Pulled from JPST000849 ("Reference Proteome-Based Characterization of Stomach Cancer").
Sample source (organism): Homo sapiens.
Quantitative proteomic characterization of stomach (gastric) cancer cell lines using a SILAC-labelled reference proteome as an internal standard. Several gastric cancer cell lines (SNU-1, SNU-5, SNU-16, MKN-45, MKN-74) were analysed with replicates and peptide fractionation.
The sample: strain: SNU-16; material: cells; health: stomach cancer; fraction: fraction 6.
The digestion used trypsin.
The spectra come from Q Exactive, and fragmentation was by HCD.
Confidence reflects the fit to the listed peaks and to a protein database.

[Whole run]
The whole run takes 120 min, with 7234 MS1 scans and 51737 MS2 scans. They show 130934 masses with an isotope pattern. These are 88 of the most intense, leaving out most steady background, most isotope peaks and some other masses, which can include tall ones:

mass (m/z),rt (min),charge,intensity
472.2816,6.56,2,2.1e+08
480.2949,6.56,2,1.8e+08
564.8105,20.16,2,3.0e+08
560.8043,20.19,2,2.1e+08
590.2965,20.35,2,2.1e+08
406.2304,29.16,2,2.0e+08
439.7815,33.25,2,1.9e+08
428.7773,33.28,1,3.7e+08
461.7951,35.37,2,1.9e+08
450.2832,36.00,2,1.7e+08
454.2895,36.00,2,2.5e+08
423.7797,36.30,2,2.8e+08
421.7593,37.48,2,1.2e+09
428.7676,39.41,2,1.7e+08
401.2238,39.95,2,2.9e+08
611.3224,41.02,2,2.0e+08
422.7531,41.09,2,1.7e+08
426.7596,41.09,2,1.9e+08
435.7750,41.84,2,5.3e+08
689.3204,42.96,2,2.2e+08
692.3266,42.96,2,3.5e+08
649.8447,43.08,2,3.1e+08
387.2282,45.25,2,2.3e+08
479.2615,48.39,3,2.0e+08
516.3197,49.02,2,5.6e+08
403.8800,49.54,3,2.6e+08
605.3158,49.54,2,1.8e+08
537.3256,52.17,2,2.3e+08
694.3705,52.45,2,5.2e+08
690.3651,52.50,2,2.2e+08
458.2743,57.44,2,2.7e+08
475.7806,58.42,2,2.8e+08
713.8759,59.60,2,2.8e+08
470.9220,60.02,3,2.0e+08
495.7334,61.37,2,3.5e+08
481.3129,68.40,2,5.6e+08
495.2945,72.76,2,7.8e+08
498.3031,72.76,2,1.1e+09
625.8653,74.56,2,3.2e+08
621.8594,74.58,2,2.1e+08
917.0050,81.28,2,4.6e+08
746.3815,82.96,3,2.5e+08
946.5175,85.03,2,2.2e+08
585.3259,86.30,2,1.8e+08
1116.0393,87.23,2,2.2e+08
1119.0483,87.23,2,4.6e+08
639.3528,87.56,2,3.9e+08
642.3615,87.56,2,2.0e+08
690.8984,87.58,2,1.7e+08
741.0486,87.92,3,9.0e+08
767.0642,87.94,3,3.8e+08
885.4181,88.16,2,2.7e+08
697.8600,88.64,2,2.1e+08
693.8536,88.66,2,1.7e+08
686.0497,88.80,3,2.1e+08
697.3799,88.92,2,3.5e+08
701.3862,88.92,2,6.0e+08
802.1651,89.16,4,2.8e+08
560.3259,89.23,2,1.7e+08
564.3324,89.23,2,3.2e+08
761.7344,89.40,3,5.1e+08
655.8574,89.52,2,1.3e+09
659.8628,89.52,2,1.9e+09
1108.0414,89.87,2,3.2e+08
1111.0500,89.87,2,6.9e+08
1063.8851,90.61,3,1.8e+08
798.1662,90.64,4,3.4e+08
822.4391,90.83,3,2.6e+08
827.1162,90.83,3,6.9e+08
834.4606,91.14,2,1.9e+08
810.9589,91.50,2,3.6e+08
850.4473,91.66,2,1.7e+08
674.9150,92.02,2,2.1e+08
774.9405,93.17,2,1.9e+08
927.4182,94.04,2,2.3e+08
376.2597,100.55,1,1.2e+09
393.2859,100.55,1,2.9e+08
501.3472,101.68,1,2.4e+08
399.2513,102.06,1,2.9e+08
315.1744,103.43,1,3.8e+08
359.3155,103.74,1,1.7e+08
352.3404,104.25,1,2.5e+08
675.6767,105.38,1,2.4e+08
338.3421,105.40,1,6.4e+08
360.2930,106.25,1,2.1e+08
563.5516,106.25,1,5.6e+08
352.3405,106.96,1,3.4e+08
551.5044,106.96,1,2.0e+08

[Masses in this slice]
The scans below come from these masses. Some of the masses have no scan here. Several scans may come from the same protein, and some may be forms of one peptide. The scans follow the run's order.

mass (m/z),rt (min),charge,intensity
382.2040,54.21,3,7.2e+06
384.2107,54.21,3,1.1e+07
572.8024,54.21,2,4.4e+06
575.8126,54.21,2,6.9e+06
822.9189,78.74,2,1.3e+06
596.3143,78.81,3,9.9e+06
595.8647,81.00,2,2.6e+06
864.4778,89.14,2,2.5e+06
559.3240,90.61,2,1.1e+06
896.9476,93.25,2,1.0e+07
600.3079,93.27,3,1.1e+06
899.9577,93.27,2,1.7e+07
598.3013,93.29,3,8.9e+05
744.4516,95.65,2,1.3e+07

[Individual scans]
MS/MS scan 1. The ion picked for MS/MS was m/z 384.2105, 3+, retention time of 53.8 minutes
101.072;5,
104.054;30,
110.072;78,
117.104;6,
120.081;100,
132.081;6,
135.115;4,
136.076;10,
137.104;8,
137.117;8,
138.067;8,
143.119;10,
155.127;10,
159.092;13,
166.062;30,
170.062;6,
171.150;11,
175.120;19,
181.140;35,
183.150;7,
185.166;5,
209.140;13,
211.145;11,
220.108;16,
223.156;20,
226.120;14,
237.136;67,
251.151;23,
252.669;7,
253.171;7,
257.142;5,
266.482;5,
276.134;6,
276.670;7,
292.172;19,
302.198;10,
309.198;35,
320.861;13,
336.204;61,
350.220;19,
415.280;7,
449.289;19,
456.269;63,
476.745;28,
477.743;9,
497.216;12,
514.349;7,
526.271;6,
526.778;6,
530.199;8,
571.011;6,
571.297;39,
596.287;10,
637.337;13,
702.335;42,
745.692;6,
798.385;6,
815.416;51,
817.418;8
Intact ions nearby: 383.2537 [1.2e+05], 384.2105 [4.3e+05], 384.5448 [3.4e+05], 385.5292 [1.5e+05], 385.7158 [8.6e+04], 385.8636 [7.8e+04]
Matched peaks:
immonium F 120.08
immonium H 110.07
int VH 237.14
y3 456.27
b3 336.20
y6 815.42
y5 702.34
y4 571.30
y2 309.20
y1 181.14
immonium M 104.05
y7^2 476.75
int HI 251.15
int HI-CO 223.16
y2-NH3 292.17
b4 449.29
int VHI 350.22
int VH-CO 209.14
int HIMD 497.22
a2 171.15
int FQ 276.13
y8^2 526.27
y6-NH3 798.39
immonium Q 101.07
Top hit: VVHIMDFQR[+6.0201] (almost certain)

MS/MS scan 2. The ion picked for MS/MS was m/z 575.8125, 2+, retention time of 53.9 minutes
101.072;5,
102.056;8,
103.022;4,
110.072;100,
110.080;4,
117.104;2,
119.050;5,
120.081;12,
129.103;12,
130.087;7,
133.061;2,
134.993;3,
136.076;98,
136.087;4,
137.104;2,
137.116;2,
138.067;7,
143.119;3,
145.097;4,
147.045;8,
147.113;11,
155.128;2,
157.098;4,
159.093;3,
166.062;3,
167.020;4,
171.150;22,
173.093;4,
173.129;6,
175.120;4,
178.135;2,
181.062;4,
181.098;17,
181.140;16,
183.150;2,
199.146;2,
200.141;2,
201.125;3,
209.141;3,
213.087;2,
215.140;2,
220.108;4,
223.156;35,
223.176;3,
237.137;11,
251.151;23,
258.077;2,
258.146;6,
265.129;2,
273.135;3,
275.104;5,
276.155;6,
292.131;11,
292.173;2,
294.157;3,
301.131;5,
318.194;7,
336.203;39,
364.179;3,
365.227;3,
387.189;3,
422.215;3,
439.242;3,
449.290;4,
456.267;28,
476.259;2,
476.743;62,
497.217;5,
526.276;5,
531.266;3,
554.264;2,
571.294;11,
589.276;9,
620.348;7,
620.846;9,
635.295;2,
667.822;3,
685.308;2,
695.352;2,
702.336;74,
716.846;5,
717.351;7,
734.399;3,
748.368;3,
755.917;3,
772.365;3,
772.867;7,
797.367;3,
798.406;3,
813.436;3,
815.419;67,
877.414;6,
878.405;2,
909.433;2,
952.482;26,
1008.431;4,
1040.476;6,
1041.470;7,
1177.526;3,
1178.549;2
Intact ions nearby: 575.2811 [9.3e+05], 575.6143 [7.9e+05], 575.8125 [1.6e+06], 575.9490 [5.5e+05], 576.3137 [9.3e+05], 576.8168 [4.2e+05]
Same neutral mass as scan 1, in a different charge state and at about the same time. The peaks in common include scan 1's b4, y1, y3, y4, y5, y6, y7^2 and y8^2.
Matched peaks:
immonium H 110.07
y5 702.34
y6 815.42
y7^2 476.74
b3 336.20
int HI-CO 223.16
y3 456.27
y7 952.48
int HI 251.15
a2 171.15
y1 181.14
immonium F 120.08
y4 571.29
int VH 237.14
b3-H2O 318.19
int HIMD 497.22
y8^2 526.28
immonium Q 101.07
b4 449.29
y3-NH3 439.24
int VH-CO 209.14
b6 695.35
b2 199.15
y2-NH3 292.17
y4-NH3 554.26
y5-NH3 685.31
Top hit: VVHIMDFQR[+6.0201] (almost certain)

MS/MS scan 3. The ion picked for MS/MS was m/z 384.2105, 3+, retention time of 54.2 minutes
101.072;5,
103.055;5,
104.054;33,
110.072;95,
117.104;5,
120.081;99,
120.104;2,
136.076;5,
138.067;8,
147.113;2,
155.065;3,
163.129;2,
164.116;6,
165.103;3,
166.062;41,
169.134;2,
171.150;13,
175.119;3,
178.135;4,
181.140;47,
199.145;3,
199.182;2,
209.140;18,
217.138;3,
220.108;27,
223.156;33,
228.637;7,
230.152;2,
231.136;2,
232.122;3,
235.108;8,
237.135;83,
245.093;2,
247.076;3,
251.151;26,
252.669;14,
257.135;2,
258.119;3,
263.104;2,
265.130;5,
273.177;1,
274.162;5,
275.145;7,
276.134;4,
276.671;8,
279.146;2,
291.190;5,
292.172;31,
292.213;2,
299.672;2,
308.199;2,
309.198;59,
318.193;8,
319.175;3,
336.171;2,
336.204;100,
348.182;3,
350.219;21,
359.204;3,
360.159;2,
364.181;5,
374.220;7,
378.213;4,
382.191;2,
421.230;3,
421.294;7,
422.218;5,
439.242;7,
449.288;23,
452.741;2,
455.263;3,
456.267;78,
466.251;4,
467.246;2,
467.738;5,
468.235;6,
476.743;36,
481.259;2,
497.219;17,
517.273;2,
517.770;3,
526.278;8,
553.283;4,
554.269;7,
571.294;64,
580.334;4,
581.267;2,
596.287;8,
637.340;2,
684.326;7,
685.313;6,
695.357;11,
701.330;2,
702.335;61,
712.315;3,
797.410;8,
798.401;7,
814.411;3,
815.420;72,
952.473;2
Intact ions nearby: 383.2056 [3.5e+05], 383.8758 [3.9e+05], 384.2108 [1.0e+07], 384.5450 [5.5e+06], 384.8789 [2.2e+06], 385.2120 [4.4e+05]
Same precursor as scan 1 and at about the same time. Shared peaks include scan 1's y1, y2, y3, y4, y5, y6, y7^2 and y8^2.
Matched peaks:
b3 336.20
immonium F 120.08
immonium H 110.07
int VH 237.14
y3 456.27
y6 815.42
y4 571.29
y5 702.34
y2 309.20
y1 181.14
y7^2 476.74
int HI-CO 223.16
immonium M 104.05
y2-NH3 292.17
int HI 251.15
b4 449.29
int VHI 350.22
int VH-CO 209.14
int HIMD 497.22
a2 171.15
b6 695.36
int DF-CO 235.11
y6-H2O 797.41
b3-H2O 318.19
y8^2 526.28
y5-H2O 684.33
y3^2 228.64
y4-NH3 554.27
a4 421.29
y3-NH3 439.24
y5-NH3 685.31
y7-NH3^2 468.24
immonium Q 101.07
y2-H2O 291.19
y7-H2O^2 467.74
int FQ 276.13
y4-H2O 553.28
b5 580.33
y8-NH3^2 517.77
b2 199.15
int MD 247.08
b6^2 348.18
y1-H2O 163.13
y7 952.47
int DF 263.10
y8-H2O^2 517.27
int HIM 382.19
int VHIM 481.26
int IMD 360.16
Top hit: VVHIMDFQR[+6.0201] (almost certain)

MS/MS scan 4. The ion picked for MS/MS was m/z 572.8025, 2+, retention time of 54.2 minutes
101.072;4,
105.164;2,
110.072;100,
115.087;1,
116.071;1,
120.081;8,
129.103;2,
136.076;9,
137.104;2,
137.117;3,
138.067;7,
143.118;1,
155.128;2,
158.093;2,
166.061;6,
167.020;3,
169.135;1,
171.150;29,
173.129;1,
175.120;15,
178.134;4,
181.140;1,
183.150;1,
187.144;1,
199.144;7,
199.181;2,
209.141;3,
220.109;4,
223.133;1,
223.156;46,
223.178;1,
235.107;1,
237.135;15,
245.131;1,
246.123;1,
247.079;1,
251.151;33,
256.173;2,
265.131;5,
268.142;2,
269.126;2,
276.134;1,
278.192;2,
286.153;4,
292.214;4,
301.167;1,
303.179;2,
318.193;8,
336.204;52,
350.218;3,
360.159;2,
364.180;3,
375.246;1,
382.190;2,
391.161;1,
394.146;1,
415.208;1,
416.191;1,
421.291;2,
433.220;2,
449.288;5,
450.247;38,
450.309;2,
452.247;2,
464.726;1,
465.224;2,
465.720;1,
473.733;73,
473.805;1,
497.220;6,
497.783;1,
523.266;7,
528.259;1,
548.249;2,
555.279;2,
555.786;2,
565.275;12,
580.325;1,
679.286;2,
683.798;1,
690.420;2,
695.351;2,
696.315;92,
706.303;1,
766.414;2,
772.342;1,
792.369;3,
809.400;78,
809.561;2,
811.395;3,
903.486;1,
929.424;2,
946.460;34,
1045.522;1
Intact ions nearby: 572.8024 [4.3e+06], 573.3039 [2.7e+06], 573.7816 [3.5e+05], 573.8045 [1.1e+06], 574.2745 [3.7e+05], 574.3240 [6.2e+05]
Against scan 1, the neutral mass is about 6.02 Da lighter. Recurring here: that scan's b3 and b4. Shifted by that mass: scan 1's y1 to 175.12, y2 to 303.18, y3 to 450.25, y4 to 565.28, y5 to 696.32.
Matched peaks:
immonium H 110.07
y5 696.32
y6 809.40
y7^2 473.73
b3 336.20
int HI-CO 223.16
y3 450.25
y7 946.46
int HI 251.15
a2 171.15
int VH 237.14
y1 175.12
y4 565.28
immonium F 120.08
b3-H2O 318.19
b2 199.14
y8^2 523.27
int HIMD 497.22
b4 449.29
immonium Q 101.07
y2-NH3 286.15
int VHI 350.22
int VH-CO 209.14
y6-NH3 792.37
y3-NH3 433.22
y7-NH3 929.42
y1-NH3 158.09
y5-NH3 679.29
y4-NH3 548.25
b6 695.35
int IMD 360.16
y7-NH3^2 465.22
a4 421.29
int HIM 382.19
y2 303.18
y8 1045.52
int DFQ 391.16
b5 580.33
int FQ 276.13
y7-H2O^2 464.73
int MDF 394.15
int IM 245.13
Top hit: VVHIMDFQR (almost certain)

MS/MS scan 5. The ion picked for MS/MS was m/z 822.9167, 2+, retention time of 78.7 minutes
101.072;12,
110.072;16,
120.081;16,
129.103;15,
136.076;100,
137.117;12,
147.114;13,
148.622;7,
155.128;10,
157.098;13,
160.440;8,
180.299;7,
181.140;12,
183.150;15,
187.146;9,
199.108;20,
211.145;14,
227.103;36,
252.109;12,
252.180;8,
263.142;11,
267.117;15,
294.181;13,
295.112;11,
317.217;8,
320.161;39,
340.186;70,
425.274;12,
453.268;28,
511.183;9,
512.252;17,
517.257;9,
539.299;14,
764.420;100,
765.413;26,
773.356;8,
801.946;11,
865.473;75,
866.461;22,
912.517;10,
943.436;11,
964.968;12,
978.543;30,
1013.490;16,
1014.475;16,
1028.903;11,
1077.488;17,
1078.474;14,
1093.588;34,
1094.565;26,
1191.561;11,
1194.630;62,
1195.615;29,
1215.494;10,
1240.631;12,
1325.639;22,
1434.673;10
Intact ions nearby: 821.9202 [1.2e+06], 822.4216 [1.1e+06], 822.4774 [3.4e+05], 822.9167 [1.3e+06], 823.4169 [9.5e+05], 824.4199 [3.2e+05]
Matched peaks:
y7 764.42
immonium Y 136.08
y8 865.47
y11 1194.63
b3 320.16
y10 1093.59
y9 978.54
y12 1325.64
int TP 199.11
int YM-CO 267.12
a2 129.10
y5 539.30
b2 157.10
y1 181.14
immonium Q 101.07
int VY 263.14
int YM 295.11
Top hit: GVYMTDITPQGVAMR[+6.0201] (almost certain)

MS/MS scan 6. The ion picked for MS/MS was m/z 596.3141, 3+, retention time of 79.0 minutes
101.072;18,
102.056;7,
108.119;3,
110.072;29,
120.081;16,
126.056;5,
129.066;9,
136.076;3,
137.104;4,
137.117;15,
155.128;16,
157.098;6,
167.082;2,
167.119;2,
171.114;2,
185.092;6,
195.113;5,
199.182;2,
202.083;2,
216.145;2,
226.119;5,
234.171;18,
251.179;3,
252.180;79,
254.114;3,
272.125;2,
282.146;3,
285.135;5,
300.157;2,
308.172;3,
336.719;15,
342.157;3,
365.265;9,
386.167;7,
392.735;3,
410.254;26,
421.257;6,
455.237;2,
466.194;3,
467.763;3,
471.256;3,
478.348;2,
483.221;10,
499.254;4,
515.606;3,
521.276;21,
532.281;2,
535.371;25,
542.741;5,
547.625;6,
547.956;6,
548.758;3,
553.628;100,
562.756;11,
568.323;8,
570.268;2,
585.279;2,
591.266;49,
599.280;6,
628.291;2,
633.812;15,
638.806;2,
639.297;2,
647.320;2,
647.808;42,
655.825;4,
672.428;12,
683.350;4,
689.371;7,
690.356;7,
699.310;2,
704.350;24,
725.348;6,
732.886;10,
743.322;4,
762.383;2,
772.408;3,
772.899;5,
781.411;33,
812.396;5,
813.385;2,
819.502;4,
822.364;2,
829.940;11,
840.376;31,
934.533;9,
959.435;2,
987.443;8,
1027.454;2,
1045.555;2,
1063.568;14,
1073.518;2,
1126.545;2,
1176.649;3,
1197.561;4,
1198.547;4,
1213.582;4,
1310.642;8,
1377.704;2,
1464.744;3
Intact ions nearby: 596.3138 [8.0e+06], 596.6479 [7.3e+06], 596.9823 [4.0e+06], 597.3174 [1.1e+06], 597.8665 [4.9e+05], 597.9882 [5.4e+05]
Matched peaks:
y15^3 553.63
y2 252.18
y14^2 781.41
immonium H 110.07
y7^2 410.25
y5 535.37
y14^3 521.28
a2 101.07
y2-H2O 234.17
immonium F 120.08
y1 155.13
y1-H2O 137.12
y6^2 336.72
y9 1063.57
y6 672.43
y15^2 829.94
y13^2 732.89
int PPSSN 483.22
y8 934.53
b2 129.07
y3 365.27
immonium E 102.06
int PSSN 386.17
y12^2 689.37
int PS-CO 157.10
int PS 185.09
int HGLL 421.26
b3 226.12
y14-NH3^2 772.90
int FH 285.14
int PP 195.11
int PSSNI 499.25
y7 819.50
y10 1176.65
y8^2 467.76
y14-H2O^2 772.41
y13 1464.74
int FHG 342.16
int PPS 282.15
int HGL 308.17
int PSS-H2O 254.11
int PP-CO 167.12
int PS-H2O 167.08
int SN 202.08
y9^2 532.28
int PSSNIE 628.29
int GL 171.11
y4 478.35
int PSS 272.13
y9-H2O 1045.56
Top hit: GAPPSSNIEDFHGLLPK[+8.0142] (almost certain)

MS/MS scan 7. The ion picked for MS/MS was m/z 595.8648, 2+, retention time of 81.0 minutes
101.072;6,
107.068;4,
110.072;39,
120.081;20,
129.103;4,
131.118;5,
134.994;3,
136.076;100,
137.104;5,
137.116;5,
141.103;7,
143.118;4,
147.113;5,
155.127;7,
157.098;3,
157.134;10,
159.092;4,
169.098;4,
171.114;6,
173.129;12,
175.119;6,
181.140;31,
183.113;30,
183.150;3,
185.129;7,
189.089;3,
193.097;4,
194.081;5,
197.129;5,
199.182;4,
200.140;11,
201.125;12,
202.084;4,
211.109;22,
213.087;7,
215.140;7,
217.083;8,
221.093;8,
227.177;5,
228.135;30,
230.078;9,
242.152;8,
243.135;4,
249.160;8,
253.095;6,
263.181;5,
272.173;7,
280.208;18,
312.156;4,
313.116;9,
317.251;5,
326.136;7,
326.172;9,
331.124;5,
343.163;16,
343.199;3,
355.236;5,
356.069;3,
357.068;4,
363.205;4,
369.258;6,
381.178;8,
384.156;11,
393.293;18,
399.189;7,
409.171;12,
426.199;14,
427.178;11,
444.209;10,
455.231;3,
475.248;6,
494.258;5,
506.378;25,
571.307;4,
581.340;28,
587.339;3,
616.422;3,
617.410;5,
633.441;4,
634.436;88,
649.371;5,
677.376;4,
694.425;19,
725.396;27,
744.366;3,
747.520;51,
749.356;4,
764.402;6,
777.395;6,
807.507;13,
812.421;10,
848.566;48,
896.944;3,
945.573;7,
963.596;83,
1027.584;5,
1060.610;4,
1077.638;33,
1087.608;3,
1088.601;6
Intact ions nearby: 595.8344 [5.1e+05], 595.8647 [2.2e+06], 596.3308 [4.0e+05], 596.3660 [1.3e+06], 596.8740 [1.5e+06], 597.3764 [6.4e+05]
Matched peaks:
y5 634.44
y8 963.60
y6 747.52
y7 848.57
y9 1077.64
y1 181.14
b2 228.14
y4 506.38
b2-NH3 211.11
y2 280.21
y3 393.29
b3 343.16
b4-H2O 426.20
a2 200.14
b4 444.21
int ND 230.08
int NDT-H2O 313.12
int IQ 242.15
int DT 217.08
b3-NH3 326.14
int TI 215.14
immonium Q 101.07
y5-NH3 617.41
int NDT 331.12
y2-NH3 263.18
int LL 227.18
int IQL 355.24
int TI-H2O 197.13
y9-NH3 1060.61
int ND-CO 202.08
int LL-CO 199.18
int TIQ 343.20
int DT-CO 189.09
Top hit: LNDTIQLLVR[+6.0201] (almost certain)

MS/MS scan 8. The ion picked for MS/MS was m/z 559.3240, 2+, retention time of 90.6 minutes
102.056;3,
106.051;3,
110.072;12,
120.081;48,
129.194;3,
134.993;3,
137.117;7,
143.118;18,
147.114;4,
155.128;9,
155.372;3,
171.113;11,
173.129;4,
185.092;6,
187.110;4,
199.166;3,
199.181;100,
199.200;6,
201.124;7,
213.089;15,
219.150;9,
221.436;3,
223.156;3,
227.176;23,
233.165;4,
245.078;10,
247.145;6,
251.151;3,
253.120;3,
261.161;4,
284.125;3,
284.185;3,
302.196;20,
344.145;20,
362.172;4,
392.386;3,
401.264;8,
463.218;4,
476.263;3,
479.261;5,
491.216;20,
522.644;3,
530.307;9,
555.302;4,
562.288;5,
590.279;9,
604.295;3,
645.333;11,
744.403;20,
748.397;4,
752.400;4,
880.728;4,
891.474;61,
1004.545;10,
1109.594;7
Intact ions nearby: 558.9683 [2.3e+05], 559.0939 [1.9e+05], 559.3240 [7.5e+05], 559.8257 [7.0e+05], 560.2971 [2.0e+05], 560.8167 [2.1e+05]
Matched peaks:
a2 199.18
y7 891.47
immonium F 120.08
b2 227.18
y2 302.20
int FVDE 491.22
int VDE 344.15
y6 744.40
y5 645.33
int DE 245.08
y8 1004.55
int FV-CO 219.15
y1 155.13
y4 530.31
y3 401.26
y1-H2O 137.12
int FV 247.15
int FVD 362.17
int IF-CO 233.17
int IF 261.16
immonium E 102.06
y2-H2O 284.19
Top hit: IIFVDEVFK[+8.0142] (almost certain)

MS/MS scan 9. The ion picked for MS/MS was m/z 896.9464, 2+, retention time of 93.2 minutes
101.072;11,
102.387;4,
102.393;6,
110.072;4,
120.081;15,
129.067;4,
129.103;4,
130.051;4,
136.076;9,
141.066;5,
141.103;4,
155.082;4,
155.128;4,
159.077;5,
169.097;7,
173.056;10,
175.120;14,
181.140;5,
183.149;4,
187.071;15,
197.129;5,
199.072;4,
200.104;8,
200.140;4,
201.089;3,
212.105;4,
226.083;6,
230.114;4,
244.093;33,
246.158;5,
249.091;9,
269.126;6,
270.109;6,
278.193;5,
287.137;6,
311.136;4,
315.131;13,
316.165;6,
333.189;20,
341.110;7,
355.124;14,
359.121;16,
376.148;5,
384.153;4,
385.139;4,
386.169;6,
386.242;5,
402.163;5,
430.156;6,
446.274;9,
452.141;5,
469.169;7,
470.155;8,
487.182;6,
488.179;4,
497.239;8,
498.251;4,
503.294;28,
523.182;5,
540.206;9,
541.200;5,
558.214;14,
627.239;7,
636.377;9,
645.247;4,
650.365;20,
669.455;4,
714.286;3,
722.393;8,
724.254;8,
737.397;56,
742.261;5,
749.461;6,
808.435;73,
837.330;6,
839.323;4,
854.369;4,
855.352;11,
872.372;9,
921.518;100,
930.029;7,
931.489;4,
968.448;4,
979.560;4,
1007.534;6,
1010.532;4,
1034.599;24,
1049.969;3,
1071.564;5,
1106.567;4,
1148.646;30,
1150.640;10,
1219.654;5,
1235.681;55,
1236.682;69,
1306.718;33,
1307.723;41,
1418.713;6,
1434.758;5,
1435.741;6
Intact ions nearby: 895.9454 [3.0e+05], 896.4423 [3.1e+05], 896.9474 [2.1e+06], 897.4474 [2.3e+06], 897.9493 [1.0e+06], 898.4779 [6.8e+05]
Matched peaks:
y9 921.52
y8 808.44
y12 M+1 1236.68
y7 737.40
y12 1235.68
y13 M+1 1307.72
y13 1306.72
b3 244.09
y11 1148.65
y5 503.29
y10 1034.60
y6 650.37
y3 333.19
b4 359.12
int DA 187.07
immonium F 120.08
y1 175.12
b6 558.21
int ADQ 315.13
immonium Q 101.07
b9-NH3 855.35
b2 173.06
b9 872.37
b6-H2O 540.21
y4 446.27
b5-NH3 470.16
int QA 200.10
b7-H2O 627.24
b5-H2O 469.17
b4-H2O 341.11
int QAS 287.14
int DADQ 430.16
y3-NH3 316.17
int QAS-H2O 269.13
b5 487.18
int ADQA 386.17
b3-H2O 226.08
y2 246.16
int AS 159.08
int DQAS 402.16
b8-NH3 742.26
int AS-H2O 141.07
b7 645.25
b9-H2O 854.37
Top hit: GDADQASNILASFGLSAR (almost certain)

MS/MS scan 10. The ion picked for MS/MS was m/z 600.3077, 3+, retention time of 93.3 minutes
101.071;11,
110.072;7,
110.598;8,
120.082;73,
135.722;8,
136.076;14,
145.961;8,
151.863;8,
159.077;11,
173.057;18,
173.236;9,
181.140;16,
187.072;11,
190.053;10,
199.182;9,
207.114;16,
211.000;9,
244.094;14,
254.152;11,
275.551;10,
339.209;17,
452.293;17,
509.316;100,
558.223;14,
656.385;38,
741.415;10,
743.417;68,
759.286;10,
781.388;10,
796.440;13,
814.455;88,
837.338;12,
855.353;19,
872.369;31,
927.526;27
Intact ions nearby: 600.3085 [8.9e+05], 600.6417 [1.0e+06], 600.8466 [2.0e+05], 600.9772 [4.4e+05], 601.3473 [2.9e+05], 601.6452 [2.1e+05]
Against scan 9, this peptide measures about 6.02 Da heavier. Recurring here: that scan's b2, b3, b6 and b9. Shifted by that mass: that scan's y1 to 181.14, y3 to 339.21, y4 to 452.29, y5 to 509.32, y6 to 656.39.
Matched peaks:
y5 509.32
y8 814.46
immonium F 120.08
y7 743.42
y6 656.39
b9 872.37
y9 927.53
b9-NH3 855.35
b2 173.06
y4 452.29
y3 339.21
y1 181.14
b3 244.09
b6 558.22
y8-H2O 796.44
int DA 187.07
immonium Q 101.07
int AS 159.08
b8 759.29
Top hit: GDADQASNILASFGLSAR[+6.0201] (almost certain)

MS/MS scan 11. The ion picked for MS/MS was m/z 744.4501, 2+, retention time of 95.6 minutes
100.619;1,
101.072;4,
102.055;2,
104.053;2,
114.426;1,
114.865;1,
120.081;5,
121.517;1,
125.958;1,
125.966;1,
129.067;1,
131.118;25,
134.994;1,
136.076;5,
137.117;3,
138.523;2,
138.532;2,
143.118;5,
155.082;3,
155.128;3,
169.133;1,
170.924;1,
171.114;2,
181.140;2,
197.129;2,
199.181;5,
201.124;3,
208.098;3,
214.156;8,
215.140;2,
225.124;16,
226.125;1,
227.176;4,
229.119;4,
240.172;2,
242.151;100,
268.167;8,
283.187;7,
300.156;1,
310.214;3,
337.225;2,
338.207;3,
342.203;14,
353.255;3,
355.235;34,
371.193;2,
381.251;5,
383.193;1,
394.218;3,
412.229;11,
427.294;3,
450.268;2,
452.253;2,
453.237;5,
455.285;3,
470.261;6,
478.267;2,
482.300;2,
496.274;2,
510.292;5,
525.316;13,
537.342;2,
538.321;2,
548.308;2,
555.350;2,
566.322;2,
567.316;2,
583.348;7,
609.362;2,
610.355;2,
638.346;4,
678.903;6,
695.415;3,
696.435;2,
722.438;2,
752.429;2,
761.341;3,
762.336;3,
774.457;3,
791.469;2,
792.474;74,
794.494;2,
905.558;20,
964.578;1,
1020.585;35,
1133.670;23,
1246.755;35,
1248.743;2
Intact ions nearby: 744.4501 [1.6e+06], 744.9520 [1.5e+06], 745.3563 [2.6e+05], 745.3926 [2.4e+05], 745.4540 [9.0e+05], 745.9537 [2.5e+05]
Matched peaks:
b2 242.15
y8 792.47
y10 1020.59
y12 1246.76
b3 355.24
y11 1133.67
y9 905.56
b2-NH3 225.12
int LLD 342.20
y5 525.32
y4 412.23
int LPG 268.17
a2 214.16
y3 283.19
b5 583.35
int QLLD 470.26
y13-H2O^2 678.90
int LPGI 381.25
int GI-CO 143.12
int PGIIE 510.29
int LL-CO 199.18
int LD 229.12
immonium Q 101.07
int LL 227.18
b3-NH3 338.21
y7 695.42
int PG 155.08
y1-H2O 137.12
int LLDL 455.29
int LD-CO 201.12
y4-H2O 394.22
y8-H2O 774.46
y1 155.13
b5-NH3 566.32
int PGIIEG 567.32
int IEGA 371.19
immonium E 102.06
b3-H2O 337.23
b6 696.44
int GI 171.11
a5 555.35
int DLPG 383.19
int GA 129.07
int IEG 300.16
b2-NH3 M+1 226.13
Top hit: IQLLDLPGIIEGAK[+8.0142] (almost certain)

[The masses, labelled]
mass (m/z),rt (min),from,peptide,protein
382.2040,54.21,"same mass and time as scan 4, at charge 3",VVHIMDFQR,MATR3
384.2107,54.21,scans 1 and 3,VVHIMDFQR[+6.0201],MATR3
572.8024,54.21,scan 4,VVHIMDFQR,MATR3
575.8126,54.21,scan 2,VVHIMDFQR[+6.0201],MATR3
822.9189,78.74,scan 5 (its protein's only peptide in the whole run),GVYMTDITPQGVAMR[+6.0201],PDZK1 (or a close relative) (rests on one peptide)
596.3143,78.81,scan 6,GAPPSSNIEDFHGLLPK[+8.0142],MATR3
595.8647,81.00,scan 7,LNDTIQLLVR[+6.0201],UHRF1
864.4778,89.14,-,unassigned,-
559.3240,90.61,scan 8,IIFVDEVFK[+8.0142],UHRF1
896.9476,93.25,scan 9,GDADQASNILASFGLSAR,MATR3
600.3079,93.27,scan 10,GDADQASNILASFGLSAR[+6.0201],MATR3
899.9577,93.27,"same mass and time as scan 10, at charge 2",GDADQASNILASFGLSAR[+6.0201],MATR3
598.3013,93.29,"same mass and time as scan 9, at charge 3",GDADQASNILASFGLSAR,MATR3
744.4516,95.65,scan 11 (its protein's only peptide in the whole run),IQLLDLPGIIEGAK[+8.0142],DRG1 (rests on one peptide)

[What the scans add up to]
- Scans 1, 2, 3, 4, 6, 9 and 10: 3 peptides of Matrin-3 (MATR3, P43243). These scans cover residues 103-120, 271-287 and 399-407 of its 847 residues.
- Scans 7 and 8: 2 peptides of E3 ubiquitin-protein ligase UHRF1 (UHRF1, Q96T88). These scans cover residues 65-74 and 271-279 of its 793 residues.